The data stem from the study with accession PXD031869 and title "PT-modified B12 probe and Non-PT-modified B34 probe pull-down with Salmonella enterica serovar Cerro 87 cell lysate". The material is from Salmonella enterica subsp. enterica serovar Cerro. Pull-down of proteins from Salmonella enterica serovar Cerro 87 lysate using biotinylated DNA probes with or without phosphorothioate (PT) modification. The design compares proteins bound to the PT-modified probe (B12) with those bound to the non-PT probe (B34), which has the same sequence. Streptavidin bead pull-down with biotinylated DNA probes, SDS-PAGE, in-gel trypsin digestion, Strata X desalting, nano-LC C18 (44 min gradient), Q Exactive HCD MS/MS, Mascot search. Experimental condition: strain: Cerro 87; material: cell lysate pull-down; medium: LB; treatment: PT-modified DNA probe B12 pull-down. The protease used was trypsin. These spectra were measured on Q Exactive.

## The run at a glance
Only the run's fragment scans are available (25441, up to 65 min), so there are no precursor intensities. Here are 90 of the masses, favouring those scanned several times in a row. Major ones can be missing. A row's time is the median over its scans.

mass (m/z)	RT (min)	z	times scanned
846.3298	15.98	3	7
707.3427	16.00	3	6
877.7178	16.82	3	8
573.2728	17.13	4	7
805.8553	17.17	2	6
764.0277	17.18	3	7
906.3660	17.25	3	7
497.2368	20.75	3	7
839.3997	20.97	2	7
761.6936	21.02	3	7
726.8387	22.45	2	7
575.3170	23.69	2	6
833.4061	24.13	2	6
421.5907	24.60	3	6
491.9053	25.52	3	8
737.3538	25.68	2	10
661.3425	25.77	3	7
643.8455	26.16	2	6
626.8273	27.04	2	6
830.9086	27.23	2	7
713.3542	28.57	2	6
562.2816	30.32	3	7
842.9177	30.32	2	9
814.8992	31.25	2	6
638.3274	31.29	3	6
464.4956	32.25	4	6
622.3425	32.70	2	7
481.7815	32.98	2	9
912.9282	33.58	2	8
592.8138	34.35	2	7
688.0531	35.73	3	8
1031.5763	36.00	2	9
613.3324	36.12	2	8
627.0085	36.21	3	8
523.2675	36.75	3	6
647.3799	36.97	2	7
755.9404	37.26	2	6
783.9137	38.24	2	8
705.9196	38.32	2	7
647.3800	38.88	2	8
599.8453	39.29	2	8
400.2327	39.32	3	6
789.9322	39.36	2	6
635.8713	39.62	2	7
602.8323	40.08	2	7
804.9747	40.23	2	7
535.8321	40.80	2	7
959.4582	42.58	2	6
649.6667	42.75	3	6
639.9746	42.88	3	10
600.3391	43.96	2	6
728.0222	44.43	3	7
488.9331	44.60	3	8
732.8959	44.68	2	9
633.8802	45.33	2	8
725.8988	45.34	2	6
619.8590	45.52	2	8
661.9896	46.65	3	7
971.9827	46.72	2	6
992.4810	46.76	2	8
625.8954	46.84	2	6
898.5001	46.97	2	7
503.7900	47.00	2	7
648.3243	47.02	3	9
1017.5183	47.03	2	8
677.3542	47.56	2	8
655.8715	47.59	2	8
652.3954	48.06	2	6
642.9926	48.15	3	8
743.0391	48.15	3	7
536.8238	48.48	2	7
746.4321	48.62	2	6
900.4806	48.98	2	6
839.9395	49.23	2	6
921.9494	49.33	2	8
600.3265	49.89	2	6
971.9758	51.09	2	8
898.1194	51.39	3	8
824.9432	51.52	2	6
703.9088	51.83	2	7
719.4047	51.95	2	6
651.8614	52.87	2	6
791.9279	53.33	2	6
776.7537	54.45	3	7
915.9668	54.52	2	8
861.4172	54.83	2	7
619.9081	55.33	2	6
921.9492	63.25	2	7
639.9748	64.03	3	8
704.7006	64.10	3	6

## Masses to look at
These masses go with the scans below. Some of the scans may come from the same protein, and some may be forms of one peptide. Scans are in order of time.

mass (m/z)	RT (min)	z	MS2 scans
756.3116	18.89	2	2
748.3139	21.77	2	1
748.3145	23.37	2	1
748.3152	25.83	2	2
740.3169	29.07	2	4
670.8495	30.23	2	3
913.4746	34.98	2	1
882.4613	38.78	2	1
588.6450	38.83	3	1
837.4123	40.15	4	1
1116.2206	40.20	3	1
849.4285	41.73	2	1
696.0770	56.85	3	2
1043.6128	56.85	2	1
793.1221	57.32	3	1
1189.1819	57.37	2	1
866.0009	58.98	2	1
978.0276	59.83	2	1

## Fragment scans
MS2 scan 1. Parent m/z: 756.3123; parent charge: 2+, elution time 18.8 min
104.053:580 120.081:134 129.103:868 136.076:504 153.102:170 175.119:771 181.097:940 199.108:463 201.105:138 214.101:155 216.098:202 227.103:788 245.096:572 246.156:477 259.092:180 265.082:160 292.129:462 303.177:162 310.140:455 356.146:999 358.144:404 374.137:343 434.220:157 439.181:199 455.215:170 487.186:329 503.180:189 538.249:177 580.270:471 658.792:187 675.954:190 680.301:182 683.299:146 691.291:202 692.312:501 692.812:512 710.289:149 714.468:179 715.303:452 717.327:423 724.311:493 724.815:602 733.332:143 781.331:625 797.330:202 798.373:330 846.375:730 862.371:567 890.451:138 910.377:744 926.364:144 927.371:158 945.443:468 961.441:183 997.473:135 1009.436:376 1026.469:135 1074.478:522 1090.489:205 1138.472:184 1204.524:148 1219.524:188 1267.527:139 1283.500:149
Identified fragments:
175.119	y1 +R
303.177	y2 +Q
434.220	y3 +M
710.289	y5 +M(ox)E
781.331	y6 +A
910.377	y7 +E
1009.436	y8 +V
1138.472	y9 +E
1267.527	y10 +E
245.096	b2 +M(ox)P
374.137	b3 +E
503.180	b4 +E
846.375	y7-CH4SO
945.443	y8-CH4SO
181.097	b2-CH4SO
310.140	b3-CH4SO
439.181	b4-CH4SO
538.249	b5-CH4SO
724.311	prec-CH4SO++
356.146	internal-PEE
455.215	internal-PEEV
104.053	imm. M
724.815	prec-CH4SO++ iso1
Top candidate: M(ox)PEEVEAM(ox)EMQR (confidence 95%) or M(ox)PEEVEAMEM(ox)QR (confidence 5%)
The site of the modification is ambiguous.
Source protein: Protein translocase subunit SecA (secA, Q8ZRT7)

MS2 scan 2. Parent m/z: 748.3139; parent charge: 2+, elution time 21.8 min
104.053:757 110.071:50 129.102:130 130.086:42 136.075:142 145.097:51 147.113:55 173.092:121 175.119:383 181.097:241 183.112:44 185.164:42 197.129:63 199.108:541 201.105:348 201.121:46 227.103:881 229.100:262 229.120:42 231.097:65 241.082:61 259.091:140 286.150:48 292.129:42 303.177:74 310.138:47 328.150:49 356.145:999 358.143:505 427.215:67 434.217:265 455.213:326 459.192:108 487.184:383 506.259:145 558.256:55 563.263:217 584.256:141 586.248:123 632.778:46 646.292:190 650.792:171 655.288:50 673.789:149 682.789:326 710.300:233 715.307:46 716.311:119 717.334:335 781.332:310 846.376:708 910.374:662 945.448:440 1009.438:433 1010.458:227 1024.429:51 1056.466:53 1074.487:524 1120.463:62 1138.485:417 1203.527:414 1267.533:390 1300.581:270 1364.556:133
Compared with scan 1, the neutral mass is about 16.00 Da lighter. Recurring here: scan 1's y2, y3, y5, y6, y7, y8, y9 and y10. Shifted by that mass: scan 1's b2 to 229.100, b3 to 358.143, b4 to 487.184.
Identified fragments:
175.119	y1 +R
303.177	y2 +Q
434.217	y3 +M
563.263	y4 +E
710.300	y5 +M(ox)
781.332	y6 +A
910.374	y7 +E
1009.438	y8 +V
1138.485	y9 +E
1267.533	y10 +E
1364.556	y11 +P
682.789	y11++
229.100	b2 +MP
358.143	b3 +E
487.184	b4 +E
586.248	b5 +V
715.307	b6 +E
286.150	y2-NH3
646.292	y5-CH4SO
717.334	y6-CH4SO
846.376	y7-CH4SO
945.448	y8-CH4SO
1074.487	y9-CH4SO
1120.463	y9-H2O
1203.527	y10-CH4SO
1300.581	y11-CH4SO
650.792	y11-CH4SO++
673.789	y11-H2O++
201.105	a2
459.192	a4
558.256	a5
716.311	prec-CH4SO++
199.108	internal-PE-CO
201.121	internal-EV-CO
227.103	internal-PE
229.120	internal-EV
231.097	internal-EE-CO
241.082	internal-EE-H2O
259.091	internal-EE
356.145	internal-PEE
455.213	internal-PEEV
584.256	internal-PEEVE
655.288	internal-PEEVEA
104.053	imm. M
Top candidate: MPEEVEAM(ox)EMQR (confidence 99%)
Source protein: Protein translocase subunit SecA (secA, Q8ZRT7)

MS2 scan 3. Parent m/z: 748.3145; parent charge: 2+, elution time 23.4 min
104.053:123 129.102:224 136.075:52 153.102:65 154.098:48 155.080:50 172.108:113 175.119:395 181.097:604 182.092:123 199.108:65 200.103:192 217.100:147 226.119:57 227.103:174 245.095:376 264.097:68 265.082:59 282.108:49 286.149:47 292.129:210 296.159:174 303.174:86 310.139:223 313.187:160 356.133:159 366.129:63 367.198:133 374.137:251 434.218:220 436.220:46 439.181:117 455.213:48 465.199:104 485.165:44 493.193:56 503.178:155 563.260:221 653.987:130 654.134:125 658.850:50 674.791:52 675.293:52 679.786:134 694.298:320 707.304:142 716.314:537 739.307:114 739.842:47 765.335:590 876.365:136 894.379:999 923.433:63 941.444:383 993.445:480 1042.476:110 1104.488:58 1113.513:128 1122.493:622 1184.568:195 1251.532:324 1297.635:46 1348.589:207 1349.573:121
The same precursor as scan 2, but 2 min later. A modification may sit on another residue here, which would move the fragments between the two sites. Recurring here: that scan's y1, y2, y3 and y4.
Identified fragments:
175.119	y1 +R
303.174	y2 +Q
434.218	y3 +M
563.260	y4 +E
694.298	y5 +M
765.335	y6 +A
894.379	y7 +E
993.445	y8 +V
1122.493	y9 +E
1251.532	y10 +E
1348.589	y11 +P
674.791	y11++
245.095	b2 +M(ox)P
374.137	b3 +E
503.178	b4 +E
286.149	y2-NH3
876.365	y7-H2O
439.181	y7-NH3++
1104.488	y9-H2O
181.097	b2-CH4SO
310.139	b3-CH4SO
485.165	b4-H2O
217.100	a2
716.314	prec-CH4SO++
739.307	prec-H2O++
199.108	internal-PE-CO
227.103	internal-PE
455.213	internal-PEEV
104.053	imm. M
675.293	y11++ iso1
Top candidate: M(ox)PEEVEAMEMQR (confidence 99%)
Source protein: Protein translocase subunit SecA (secA, Q8ZRT7)

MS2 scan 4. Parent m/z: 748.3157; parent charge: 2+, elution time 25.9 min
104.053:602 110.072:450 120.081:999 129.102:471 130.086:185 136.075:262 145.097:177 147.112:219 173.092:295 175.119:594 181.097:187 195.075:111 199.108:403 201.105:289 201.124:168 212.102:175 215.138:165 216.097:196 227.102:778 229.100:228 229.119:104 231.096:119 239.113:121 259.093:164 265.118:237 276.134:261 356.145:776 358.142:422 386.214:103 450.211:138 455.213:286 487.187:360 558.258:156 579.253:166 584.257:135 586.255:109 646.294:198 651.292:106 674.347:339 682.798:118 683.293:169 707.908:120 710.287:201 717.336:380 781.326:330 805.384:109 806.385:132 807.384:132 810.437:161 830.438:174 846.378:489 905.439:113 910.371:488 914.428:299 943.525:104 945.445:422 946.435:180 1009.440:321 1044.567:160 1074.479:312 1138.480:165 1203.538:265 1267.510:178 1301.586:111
Same precursor as scan 2, but 4 min later. A modification may sit on another residue here, which would move the fragments between the two sites. The peaks in common include that scan's y1, y5, y6, y7, y8, y9, y10 and y11++.
Identified fragments:
175.119	y1 +R
450.211	y3 +M(ox)Q
579.253	y4 +E
710.287	y5 +M
781.326	y6 +A
910.371	y7 +E
1009.440	y8 +V
1138.480	y9 +E
1267.510	y10 +E
682.798	y11++ +P
229.100	b2 +MP
358.142	b3 +E
487.187	b4 +E
586.255	b5 +V
386.214	y3-CH4SO
646.294	y5-CH4SO
717.336	y6-CH4SO
846.378	y7-CH4SO
945.445	y8-CH4SO
1074.479	y9-CH4SO
201.105	a2
558.258	a5
356.145	internal-PEE
455.213	internal-PEEV
584.257	internal-PEEVE
104.053	imm. M
683.293	y11++ iso1
Top candidate: MPEEVEAMEM(ox)QR (confidence 99%)
Source protein: Protein translocase subunit SecA (secA, Q8ZRT7)

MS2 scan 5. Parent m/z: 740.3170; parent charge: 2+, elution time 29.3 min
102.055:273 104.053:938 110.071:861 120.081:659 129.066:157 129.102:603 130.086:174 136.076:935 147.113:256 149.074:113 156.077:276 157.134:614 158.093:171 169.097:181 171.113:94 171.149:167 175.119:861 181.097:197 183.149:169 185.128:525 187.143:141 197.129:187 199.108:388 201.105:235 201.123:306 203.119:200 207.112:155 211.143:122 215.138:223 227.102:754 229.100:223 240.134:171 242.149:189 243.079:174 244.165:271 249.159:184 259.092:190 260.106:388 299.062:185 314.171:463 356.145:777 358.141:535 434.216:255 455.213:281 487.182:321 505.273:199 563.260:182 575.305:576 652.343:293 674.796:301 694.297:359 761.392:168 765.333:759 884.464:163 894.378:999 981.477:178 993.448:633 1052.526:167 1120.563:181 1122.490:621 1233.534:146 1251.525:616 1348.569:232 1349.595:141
Compared with scan 2, this peptide measures about 15.99 Da lighter. Recurring here: scan 2's b2, b3, b4, y1, y3 and y4. Shifted by that mass: that scan's y5 to 694.297, y6 to 765.333, y7 to 894.378, y8 to 993.448, y9 to 1122.490.
Identified fragments:
175.119	y1 +R
434.216	y3 +MQ
563.260	y4 +E
694.297	y5 +M
765.333	y6 +A
894.378	y7 +E
993.448	y8 +V
1122.490	y9 +E
1251.525	y10 +E
1348.569	y11 +P
674.796	y11++
229.100	b2 +MP
358.141	b3 +E
487.182	b4 +E
158.093	y1-NH3
1233.534	y10-H2O
201.105	a2
356.145	internal-PEE
455.213	internal-PEEV
102.055	imm. E
104.053	imm. M
Top candidate: MPEEVEAMEMQR (confidence 99%)
Source protein: Protein translocase subunit SecA (secA, Q8ZRT7)

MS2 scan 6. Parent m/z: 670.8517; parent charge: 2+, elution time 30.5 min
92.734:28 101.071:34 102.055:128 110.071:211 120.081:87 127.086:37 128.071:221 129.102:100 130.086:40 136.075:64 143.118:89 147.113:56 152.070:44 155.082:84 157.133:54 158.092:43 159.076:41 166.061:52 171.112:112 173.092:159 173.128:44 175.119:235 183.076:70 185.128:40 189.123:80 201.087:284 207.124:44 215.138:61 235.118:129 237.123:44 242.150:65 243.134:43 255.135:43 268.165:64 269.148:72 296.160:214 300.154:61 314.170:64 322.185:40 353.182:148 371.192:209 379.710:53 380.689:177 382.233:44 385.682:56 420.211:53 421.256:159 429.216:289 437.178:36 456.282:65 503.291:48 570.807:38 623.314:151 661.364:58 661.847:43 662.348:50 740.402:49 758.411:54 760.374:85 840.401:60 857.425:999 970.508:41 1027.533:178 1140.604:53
Identified fragments:
175.119	y1 +R
322.185	y2 +F
421.256	y3 +V
623.314	y5 +SD
760.374	y6 +H
380.689	y6++
857.425	y7 +P
429.216	y7++
970.508	y8 +L
1027.533	y9 +G
1140.604	y10 +L
570.807	y10++
201.087	b2 +EA
314.170	b3 +L
371.192	b4 +G
158.092	y1-NH3
840.401	y7-NH3
420.211	y7-H2O++
183.076	b2-H2O
296.160	b3-H2O
353.182	b4-H2O
102.055	a1
173.092	a2
661.847	prec-H2O++
143.118	internal-LG-CO
157.133	internal-AL-CO
171.112	internal-LG
185.128	internal-AL
207.124	internal-PH-CO
235.118	internal-PH
242.150	internal-ALG
268.165	internal-GLP
437.178	internal-PHSD
110.071	imm. H
120.081	imm. F
662.348	prec-H2O++ iso1
Top candidate: EALGLPHSDVFR (confidence 99%)
Source protein: Aconitate hydratase B (acnB, Q8ZRS8)

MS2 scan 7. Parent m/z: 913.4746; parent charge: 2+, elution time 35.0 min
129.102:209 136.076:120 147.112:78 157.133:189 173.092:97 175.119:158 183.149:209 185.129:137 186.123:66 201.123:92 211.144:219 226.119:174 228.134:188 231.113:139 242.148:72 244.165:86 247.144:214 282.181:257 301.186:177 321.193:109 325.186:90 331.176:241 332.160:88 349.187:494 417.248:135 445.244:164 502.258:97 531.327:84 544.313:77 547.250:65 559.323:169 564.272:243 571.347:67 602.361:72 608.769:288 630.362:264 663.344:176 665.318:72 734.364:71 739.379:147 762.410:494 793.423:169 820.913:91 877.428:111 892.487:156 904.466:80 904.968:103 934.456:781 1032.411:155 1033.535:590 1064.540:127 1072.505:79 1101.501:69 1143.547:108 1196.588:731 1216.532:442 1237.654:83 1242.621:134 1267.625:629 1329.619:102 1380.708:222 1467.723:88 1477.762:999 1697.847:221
Identified fragments:
175.119	y1 +R
564.272	y6
663.344	y7 +V
762.410	y8 +V
877.428	y9 +D
934.456	y10 +G
1033.535	y11 +V
1196.588	y12 +Y
1267.625	y13 +A
1380.708	y14 +L
820.913	y16++ +YP
1697.847	y17 +G
186.123	b2 +KG
349.187	b3 +Y
559.323	b5 +PL
630.362	b6 +A
793.423	b7 +Y
892.487	b8 +V
1064.540	b10 +GD
1477.762	b15
739.379	b15++
547.250	y6-NH3
331.176	b3-H2O
332.160	b3-NH3
321.193	a3
531.327	a5
602.361	a6
904.466	prec-H2O++
904.968	prec-NH3++
157.133	internal-LA-CO
183.149	internal-PL-CO
185.129	internal-LA
211.144	internal-PL
282.181	internal-PLA
445.244	internal-YPLA
544.313	internal-PLAYV
136.076	imm. Y
Top candidate: KGYPLAYVGDVVGTGSSR (confidence 99%)
Source protein: Aconitate hydratase B (acnB, Q8ZRS8)

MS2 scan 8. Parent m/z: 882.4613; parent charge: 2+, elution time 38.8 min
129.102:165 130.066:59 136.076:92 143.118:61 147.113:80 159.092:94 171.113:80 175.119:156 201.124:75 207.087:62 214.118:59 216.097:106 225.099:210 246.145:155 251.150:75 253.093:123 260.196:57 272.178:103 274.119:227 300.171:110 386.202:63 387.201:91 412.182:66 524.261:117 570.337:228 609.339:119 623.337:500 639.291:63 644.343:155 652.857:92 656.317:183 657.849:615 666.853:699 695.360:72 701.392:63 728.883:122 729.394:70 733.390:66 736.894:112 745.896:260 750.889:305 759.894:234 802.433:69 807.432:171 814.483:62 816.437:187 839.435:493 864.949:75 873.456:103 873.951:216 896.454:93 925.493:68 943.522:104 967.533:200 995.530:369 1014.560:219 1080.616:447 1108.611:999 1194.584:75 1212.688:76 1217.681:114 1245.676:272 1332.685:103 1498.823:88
Identified fragments:
246.145	y2 +LN
656.317	y5 +HSW
925.493	y8 +GVI
1194.584	y11 +PGD
214.118	b3 +GGV
570.337	b6 +SLR
839.435	b9 +PGD
896.454	b10 +G
995.530	b11 +V
1108.611	b12 +I
1245.676	b13 +H
623.337	b13++
1332.685	b14 +S
666.853	b14++
759.894	b15++ +W
816.437	b16++ +L
639.291	y5-NH3
657.849	b14-H2O++
750.889	b15-H2O++
807.432	b16-H2O++
967.533	a11
1080.616	a12
1217.681	a13
873.456	prec-H2O++
873.951	prec-NH3++
201.124	internal-SL
207.087	internal-HS-H2O
225.099	internal-HS
251.150	internal-IH
272.178	internal-WL-CO
274.119	internal-SW
300.171	internal-WL
387.201	internal-SWL
524.261	internal-IHSW
159.092	imm. W
Top candidate: GGVSLRPGDGVIHSWLN (confidence 99%)
Source protein: Aconitate hydratase B (acnB, Q8ZRS8)

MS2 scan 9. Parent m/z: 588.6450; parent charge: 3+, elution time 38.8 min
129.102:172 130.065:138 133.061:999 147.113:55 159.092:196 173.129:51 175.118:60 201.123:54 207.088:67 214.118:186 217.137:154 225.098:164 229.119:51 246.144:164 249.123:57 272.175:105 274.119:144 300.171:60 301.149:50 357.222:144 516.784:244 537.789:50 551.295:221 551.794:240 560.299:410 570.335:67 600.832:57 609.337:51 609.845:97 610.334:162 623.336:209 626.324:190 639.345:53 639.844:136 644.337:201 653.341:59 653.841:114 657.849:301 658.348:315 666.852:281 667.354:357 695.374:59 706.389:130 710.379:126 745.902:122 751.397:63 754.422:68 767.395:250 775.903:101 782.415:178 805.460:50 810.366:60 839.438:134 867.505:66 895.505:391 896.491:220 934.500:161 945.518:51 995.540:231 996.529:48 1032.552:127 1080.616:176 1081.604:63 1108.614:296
Same neutral mass as scan 8, in a different charge state and at about the same time. Shared peaks include that scan's b3, b6, b9, b11, b12, b13++, b14++ and y2.
Identified fragments:
133.061	y1 +N
246.144	y2 +L
775.903	y14++
214.118	b3 +GGV
301.149	b4 +S
570.335	b6 +LR
839.438	b9 +PGD
995.540	b11 +GV
1108.614	b12 +I
623.336	b13++ +H
666.852	b14++ +S
229.119	y2-NH3
751.397	y6-H2O
767.395	y14-NH3++
706.389	b8-H2O
657.849	b14-H2O++
658.348	b14-NH3++
1080.616	a12
357.222	internal-SLR
159.092	imm. W
667.354	b14++ iso1
Top candidate: GGVSLRPGDGVIHSWLN (confidence 99%)
Source protein: Aconitate hydratase B (acnB, Q8ZRS8)

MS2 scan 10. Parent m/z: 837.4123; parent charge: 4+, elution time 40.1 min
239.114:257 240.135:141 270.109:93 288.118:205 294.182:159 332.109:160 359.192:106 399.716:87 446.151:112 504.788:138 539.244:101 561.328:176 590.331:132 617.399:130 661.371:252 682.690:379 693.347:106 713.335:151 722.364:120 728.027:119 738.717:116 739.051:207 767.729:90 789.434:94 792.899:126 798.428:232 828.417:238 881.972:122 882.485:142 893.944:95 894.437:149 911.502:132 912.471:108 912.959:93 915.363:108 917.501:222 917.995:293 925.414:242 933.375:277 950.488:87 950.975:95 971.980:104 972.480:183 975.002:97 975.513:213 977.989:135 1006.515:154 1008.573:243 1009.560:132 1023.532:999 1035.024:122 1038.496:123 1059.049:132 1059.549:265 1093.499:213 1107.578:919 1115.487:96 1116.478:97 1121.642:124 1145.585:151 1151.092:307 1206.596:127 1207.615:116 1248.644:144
Identified fragments:
590.331	y5
661.371	y6 +A
798.428	y7 +H
399.716	y7++
911.502	y8 +L
1008.573	y9 +P
504.788	y9++
1121.642	y10 +I
561.328	y10++
881.972	y15++
917.501	y16++ +A
975.002	y17++ +D
1023.532	y18++ +P
682.690	y18+++
1059.049	y19++ +A
1107.578	y20++ +P
738.717	y20+++
1151.092	y21++ +S
767.729	y21+++
933.375	b9
240.135	b3-H2O
915.363	b9-H2O
1115.487	b11-H2O
1116.478	b11-NH3
270.109	internal-TGE-H2O
288.118	internal-TGE
332.109	internal-TDD
446.151	internal-NTDD
713.335	internal-PDAWSR
739.051	y20+++ iso1
917.995	y16++ iso1
1059.549	y19++ iso1
Top candidate: VTGETNTDDLSPAPDAWSRPDIPLHAQAMLK (confidence 90%)
Source protein: Aconitate hydratase B (acnB, Q8ZRS8)

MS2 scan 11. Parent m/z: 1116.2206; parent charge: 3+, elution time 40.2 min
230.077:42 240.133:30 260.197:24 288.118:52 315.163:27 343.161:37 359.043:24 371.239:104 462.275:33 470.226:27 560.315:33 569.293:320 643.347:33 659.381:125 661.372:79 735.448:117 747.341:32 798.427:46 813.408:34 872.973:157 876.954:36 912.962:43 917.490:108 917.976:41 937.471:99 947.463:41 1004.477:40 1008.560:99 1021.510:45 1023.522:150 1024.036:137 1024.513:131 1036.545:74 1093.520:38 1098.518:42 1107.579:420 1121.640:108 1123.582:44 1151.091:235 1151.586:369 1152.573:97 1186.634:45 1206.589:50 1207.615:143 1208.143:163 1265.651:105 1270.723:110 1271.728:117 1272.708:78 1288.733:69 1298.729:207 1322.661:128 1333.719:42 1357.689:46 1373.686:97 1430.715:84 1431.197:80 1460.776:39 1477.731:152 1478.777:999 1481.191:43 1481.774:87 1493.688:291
The same neutral mass as scan 10, at another charge and at about the same time. The peaks in common include scan 10's y6, y7, y9, y10, y16++, y18++, y20++ and y21++.
Identified fragments:
260.197	y2 +LK
462.275	y4 +AM
661.372	y6 +AQ
798.427	y7 +H
1008.560	y9 +PL
1121.640	y10 +I
1333.719	y12 +PD
917.490	y16++
1023.522	y18++ +PD
1107.579	y20++ +PA
1151.091	y21++ +S
1207.615	y22++ +L
1322.661	y24++ +DD
872.973	y15-H2O++
240.133	b3-H2O
470.226	b5-H2O
288.118	internal-TGE
1151.586	y21++ iso1
Top candidate: VTGETNTDDLSPAPDAWSRPDIPLHAQAMLK (confidence 90%)
Source protein: Aconitate hydratase B (acnB, Q8ZRS8)

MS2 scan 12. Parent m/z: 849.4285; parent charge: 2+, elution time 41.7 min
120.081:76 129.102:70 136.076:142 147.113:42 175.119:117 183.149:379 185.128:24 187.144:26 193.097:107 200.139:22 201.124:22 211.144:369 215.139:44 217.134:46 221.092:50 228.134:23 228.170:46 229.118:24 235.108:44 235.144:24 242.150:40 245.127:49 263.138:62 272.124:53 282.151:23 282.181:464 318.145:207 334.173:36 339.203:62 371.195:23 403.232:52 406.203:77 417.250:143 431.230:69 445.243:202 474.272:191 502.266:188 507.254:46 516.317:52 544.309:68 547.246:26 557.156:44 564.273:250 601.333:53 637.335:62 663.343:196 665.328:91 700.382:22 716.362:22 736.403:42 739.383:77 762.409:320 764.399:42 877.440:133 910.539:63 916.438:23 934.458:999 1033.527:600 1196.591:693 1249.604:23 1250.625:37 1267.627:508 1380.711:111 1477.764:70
Compared with scan 7, this peptide measures about 128.09 Da lighter. Shared peaks include scan 7's y7, y8, y9, y10, y11, y12, y13 and y14. Moved by the same mass: scan 7's b3 to 221.092 (b2 here), b5 to 431.230 (b4 here), b6 to 502.266 (b5 here), b7 to 665.328 (b6 here), b8 to 764.399 (b7 here).
Identified fragments:
175.119	y1 +R
406.203	y4 +GSS
507.254	y5 +T
564.273	y6 +G
663.343	y7 +V
762.409	y8 +V
877.440	y9 +D
934.458	y10 +G
1033.527	y11 +V
1196.591	y12 +Y
1267.627	y13 +A
1380.711	y14 +L
1477.764	y15 +P
739.383	y15++
221.092	b2 +GY
318.145	b3 +P
431.230	b4 +L
502.266	b5 +A
665.328	b6 +Y
764.399	b7 +V
245.127	y2-NH3
547.246	y6-NH3
193.097	a2
403.232	a4
474.272	a5
637.335	a6
736.403	a7
183.149	internal-PL-CO
185.128	internal-LA
211.144	internal-PL
235.108	internal-AY
235.144	internal-YV-CO
263.138	internal-YV
272.124	internal-VGD
282.181	internal-PLA
371.195	internal-VGDV
445.243	internal-YPLA
544.309	internal-PLAYV
601.333	internal-PLAYVG
136.076	imm. Y
Top candidate: GYPLAYVGDVVGTGSSR (confidence 99%)
Source protein: Aconitate hydratase B (acnB, Q8ZRS8)

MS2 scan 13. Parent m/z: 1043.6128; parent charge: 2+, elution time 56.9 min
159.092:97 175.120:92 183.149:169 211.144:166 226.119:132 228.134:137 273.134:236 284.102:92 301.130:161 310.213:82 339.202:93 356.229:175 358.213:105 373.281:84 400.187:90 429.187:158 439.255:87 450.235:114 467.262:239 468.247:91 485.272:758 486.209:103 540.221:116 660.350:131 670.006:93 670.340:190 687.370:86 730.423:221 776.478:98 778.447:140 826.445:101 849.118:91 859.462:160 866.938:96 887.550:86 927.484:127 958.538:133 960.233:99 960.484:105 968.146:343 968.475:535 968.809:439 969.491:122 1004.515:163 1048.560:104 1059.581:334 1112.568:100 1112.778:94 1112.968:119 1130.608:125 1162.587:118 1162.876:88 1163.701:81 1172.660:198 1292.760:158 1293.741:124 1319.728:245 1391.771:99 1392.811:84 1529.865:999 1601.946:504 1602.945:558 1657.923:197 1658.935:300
Identified fragments:
373.281	y3 +LLK
887.550	y8
1163.701	y10 +YL
1601.946	y14
228.134	b2 +LN
356.229	b3 +K
485.272	b4 +E
339.202	b3-NH3
467.262	b4-H2O
468.247	b4-NH3
310.213	internal-PIV
439.255	internal-EPIV
1602.945	y14 iso1
Top candidate: LNKEPIVEYLTSNIVLLK (confidence 90%)
Source protein: Aconitate hydratase B (acnB, Q8ZRS8)

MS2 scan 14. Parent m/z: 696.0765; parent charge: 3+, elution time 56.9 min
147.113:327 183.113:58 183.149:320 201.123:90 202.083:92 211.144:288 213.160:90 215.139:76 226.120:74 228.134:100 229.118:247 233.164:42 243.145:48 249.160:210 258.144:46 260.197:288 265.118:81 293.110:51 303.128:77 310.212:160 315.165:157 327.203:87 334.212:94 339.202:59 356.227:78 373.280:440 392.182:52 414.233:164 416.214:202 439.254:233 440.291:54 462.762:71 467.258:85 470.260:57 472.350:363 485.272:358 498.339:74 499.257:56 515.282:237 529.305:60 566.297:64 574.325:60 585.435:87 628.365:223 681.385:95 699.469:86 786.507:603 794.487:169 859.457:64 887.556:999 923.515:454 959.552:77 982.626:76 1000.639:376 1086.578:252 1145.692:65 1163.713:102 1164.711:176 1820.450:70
The same neutral mass as scan 13, in a different charge state and at about the same time. Shared peaks include that scan's b2, b3, b4, y3, y8 and y10.
Identified fragments:
147.113	y1 +K
260.197	y2 +L
373.280	y3 +L
472.350	y4 +V
585.435	y5 +I
699.469	y6 +N
786.507	y7 +S
887.556	y8 +T
1000.639	y9 +L
1163.713	y10 +Y
228.134	b2 +LN
356.227	b3 +K
485.272	b4 +E
794.487	b7 +PIV
923.515	b8 +E
1086.578	b9 +Y
982.626	y9-H2O
1145.692	y10-H2O
339.202	b3-NH3
467.258	b4-H2O
183.149	internal-PI-CO
201.123	internal-VE-CO
202.083	internal-SN
211.144	internal-PI
213.160	internal-IV
215.139	internal-LT
229.118	internal-VE
243.145	internal-NK
258.144	internal-KE
303.128	internal-TSN
310.212	internal-PIV
315.165	internal-SNI
327.203	internal-NIV
392.182	internal-VEY
414.233	internal-SNIV
416.214	internal-LTSN
439.254	internal-EPIV
Top candidate: LNKEPIVEYLTSNIVLLK (confidence 99%)
Source protein: Aconitate hydratase B (acnB, Q8ZRS8)

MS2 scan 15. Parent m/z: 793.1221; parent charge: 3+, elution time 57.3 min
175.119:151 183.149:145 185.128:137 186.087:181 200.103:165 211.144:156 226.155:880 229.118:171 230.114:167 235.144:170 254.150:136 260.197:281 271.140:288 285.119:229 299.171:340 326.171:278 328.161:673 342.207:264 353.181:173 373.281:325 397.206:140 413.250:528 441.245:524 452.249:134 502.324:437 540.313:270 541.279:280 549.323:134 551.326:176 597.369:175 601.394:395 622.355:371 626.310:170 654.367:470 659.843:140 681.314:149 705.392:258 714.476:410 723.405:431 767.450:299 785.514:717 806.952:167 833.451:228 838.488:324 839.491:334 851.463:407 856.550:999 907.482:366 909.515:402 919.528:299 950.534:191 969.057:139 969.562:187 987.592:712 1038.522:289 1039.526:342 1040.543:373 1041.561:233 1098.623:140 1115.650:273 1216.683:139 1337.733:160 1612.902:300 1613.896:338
Identified fragments:
260.197	y2 +LK
373.281	y3 +L
502.324	y4 +E
601.394	y5 +V
714.476	y6 +L
785.514	y7 +A
856.550	y8 +A
987.592	y9 +M
1115.650	y10 +Q
1612.902	y15
806.952	y15++
919.528	y17++ +PK
969.057	y18++ +V
271.140	b3 +AAQ
328.161	b4 +G
441.245	b5 +I
540.313	b6 +V
1098.623	y10-NH3
549.323	y10-H2O++
413.250	a5
183.149	internal-PL-CO
185.128	internal-AL
186.087	internal-QG
200.103	internal-AQ
211.144	internal-PL
226.155	internal-PK
229.118	internal-LD
230.114	internal-TQ
299.171	internal-QGI
326.171	internal-PLD
397.206	internal-PLDA
622.355	internal-PKPLDA
626.310	internal-PLDATQ
969.562	y18++ iso1
1613.896	y15 iso1
Top candidate: AAQGIVPKPLDATQMAALVELLK (confidence 99%)
Source protein: Aconitate hydratase B (acnB, Q8ZRS8)

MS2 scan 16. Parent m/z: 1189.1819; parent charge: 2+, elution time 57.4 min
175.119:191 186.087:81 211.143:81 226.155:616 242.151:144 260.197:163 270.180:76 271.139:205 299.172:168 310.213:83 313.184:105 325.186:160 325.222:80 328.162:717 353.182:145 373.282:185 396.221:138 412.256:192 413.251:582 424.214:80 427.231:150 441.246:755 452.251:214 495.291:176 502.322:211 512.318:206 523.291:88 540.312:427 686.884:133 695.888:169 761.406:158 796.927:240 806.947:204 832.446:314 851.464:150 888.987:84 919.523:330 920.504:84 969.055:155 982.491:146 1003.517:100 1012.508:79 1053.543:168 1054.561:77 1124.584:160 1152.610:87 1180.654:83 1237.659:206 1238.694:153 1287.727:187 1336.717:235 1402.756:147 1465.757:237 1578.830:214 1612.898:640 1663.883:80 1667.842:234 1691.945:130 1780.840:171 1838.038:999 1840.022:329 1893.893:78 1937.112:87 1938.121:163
The same neutral mass as scan 15, at another charge and at about the same time. The peaks in common include that scan's b6, y2, y3, y4, y15, y15++, y17++ and y18++.
Identified fragments:
260.197	y2 +LK
373.282	y3 +L
502.322	y4 +E
1287.727	y12
1402.756	y13 +D
1612.898	y15 +PL
806.947	y15++
1838.038	y17 +PK
919.523	y17++
1937.112	y18 +V
969.055	y18++
271.139	b3 +AAQ
328.162	b4 +G
441.246	b5 +I
540.312	b6 +V
695.888	b14++
761.406	b15++ +M
796.927	b16++ +A
1663.883	b17 +A
832.446	b17++
888.987	b18++ +L
424.214	b5-NH3
523.291	b6-NH3
686.884	b14-H2O++
413.251	a5
512.318	a6
1180.654	prec-NH3++
186.087	internal-QG
211.143	internal-PL
226.155	internal-PK
270.180	internal-GIV
299.172	internal-QGI
310.213	internal-IVP
325.222	internal-VPK
1938.121	y18 iso1
Top candidate: AAQGIVPKPLDATQMAALVELLK (confidence 99%)
Source protein: Aconitate hydratase B (acnB, Q8ZRS8)

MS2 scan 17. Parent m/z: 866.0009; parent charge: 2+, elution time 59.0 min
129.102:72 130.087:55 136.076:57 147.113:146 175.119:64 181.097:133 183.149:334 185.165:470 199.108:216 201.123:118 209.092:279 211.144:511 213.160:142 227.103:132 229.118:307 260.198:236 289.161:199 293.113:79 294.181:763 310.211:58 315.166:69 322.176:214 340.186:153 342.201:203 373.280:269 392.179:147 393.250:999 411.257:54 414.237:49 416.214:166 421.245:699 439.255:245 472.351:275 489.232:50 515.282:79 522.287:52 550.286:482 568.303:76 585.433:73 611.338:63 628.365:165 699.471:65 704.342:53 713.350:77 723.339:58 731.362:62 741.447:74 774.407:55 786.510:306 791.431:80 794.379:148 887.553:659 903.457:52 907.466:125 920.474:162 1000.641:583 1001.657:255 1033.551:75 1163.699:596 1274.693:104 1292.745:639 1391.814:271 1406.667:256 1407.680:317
Relative to scan 14, the neutral mass is about 355.22 Da lighter. Shared peaks include that scan's y3, y4, y5, y6, y7, y8, y9 and y10. Moved by the same mass: that scan's b7 to 439.255 (b4 here), b8 to 568.303 (b5 here), b9 to 731.362 (b6 here).
Identified fragments:
147.113	y1 +K
260.198	y2 +L
373.280	y3 +L
472.351	y4 +V
585.433	y5 +I
699.471	y6 +N
786.510	y7 +S
887.553	y8 +T
1000.641	y9 +L
1163.699	y10 +Y
1292.745	y11 +E
1391.814	y12 +V
227.103	b2 +EP
340.186	b3 +I
439.255	b4 +V
568.303	b5 +E
731.362	b6 +Y
129.102	y1-H2O
130.087	y1-NH3
209.092	b2-H2O
322.176	b3-H2O
421.245	b4-H2O
550.286	b5-H2O
713.350	b6-H2O
199.108	a2
183.149	internal-PI-CO
185.165	internal-IV-CO
201.123	internal-VE-CO
211.144	internal-PI
213.160	internal-IV
229.118	internal-VE
293.113	internal-EY
310.211	internal-PIV
315.166	internal-SNI
342.201	internal-IVE
392.179	internal-VEY
414.237	internal-SNIV
416.214	internal-LTSN
136.076	imm. Y
Top candidate: EPIVEYLTSNIVLLK (confidence 99%)
Source protein: Aconitate hydratase B (acnB, Q8ZRS8)

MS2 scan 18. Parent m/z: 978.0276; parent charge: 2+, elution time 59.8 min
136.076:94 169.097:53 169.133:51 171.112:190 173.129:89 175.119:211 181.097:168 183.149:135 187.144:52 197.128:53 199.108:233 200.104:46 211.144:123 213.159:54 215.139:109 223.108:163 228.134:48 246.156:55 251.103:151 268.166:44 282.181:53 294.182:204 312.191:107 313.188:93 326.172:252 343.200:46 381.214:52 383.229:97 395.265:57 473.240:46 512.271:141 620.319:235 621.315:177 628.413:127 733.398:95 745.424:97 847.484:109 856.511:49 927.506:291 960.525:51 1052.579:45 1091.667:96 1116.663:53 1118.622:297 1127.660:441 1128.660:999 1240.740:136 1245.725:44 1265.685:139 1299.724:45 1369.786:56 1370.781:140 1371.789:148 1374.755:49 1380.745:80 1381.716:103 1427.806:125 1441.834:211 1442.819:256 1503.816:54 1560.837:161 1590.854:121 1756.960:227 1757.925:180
Identified fragments:
175.119	y1 +R
628.413	y5
856.511	y7 +LD
1116.663	y9 +FL
1245.725	y10 +E
1374.755	y11 +E
1503.816	y12 +E
1560.837	y13 +G
1756.960	y15 +PV
927.506	y16++ +P
199.108	b2 +TP
181.097	b2-H2O
171.112	a2
268.166	a3
294.182	internal-PPV
Top candidate: TPPVGEEEFLLDLLINR (confidence 99%)
Source protein: Aconitate hydratase B (acnB, Q8ZRS8)

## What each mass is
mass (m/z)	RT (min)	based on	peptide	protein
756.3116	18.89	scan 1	M(ox)PEEVEAM(ox)EMQR (site uncertain)	secA
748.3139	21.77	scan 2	MPEEVEAM(ox)EMQR	secA
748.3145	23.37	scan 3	M(ox)PEEVEAMEMQR	secA
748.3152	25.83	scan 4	MPEEVEAMEM(ox)QR	secA
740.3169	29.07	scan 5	MPEEVEAMEMQR	secA
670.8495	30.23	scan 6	EALGLPHSDVFR	acnB
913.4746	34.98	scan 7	KGYPLAYVGDVVGTGSSR	acnB
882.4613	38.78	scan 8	GGVSLRPGDGVIHSWLN	acnB
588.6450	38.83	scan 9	GGVSLRPGDGVIHSWLN	acnB
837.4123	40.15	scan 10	VTGETNTDDLSPAPDAWSRPDIPLHAQAMLK	acnB
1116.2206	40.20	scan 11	VTGETNTDDLSPAPDAWSRPDIPLHAQAMLK	acnB
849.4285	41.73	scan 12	GYPLAYVGDVVGTGSSR	acnB
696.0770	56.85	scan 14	LNKEPIVEYLTSNIVLLK	acnB
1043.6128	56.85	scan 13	LNKEPIVEYLTSNIVLLK	acnB
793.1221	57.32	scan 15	AAQGIVPKPLDATQMAALVELLK	acnB
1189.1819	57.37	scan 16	AAQGIVPKPLDATQMAALVELLK	acnB
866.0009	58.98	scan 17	EPIVEYLTSNIVLLK	acnB
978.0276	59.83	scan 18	TPPVGEEEFLLDLLINR	acnB

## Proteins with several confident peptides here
- Scans 6, 7, 8, 9, 10, 11, 12, 13, 14, 15, 16, 17 and 18: 9 peptides of Aconitate hydratase B (acnB, Q8ZRS8). These scans cover residues 13-52, 173-203, 229-246, 359-370, 468-484 and 611-628 of its 865 residues.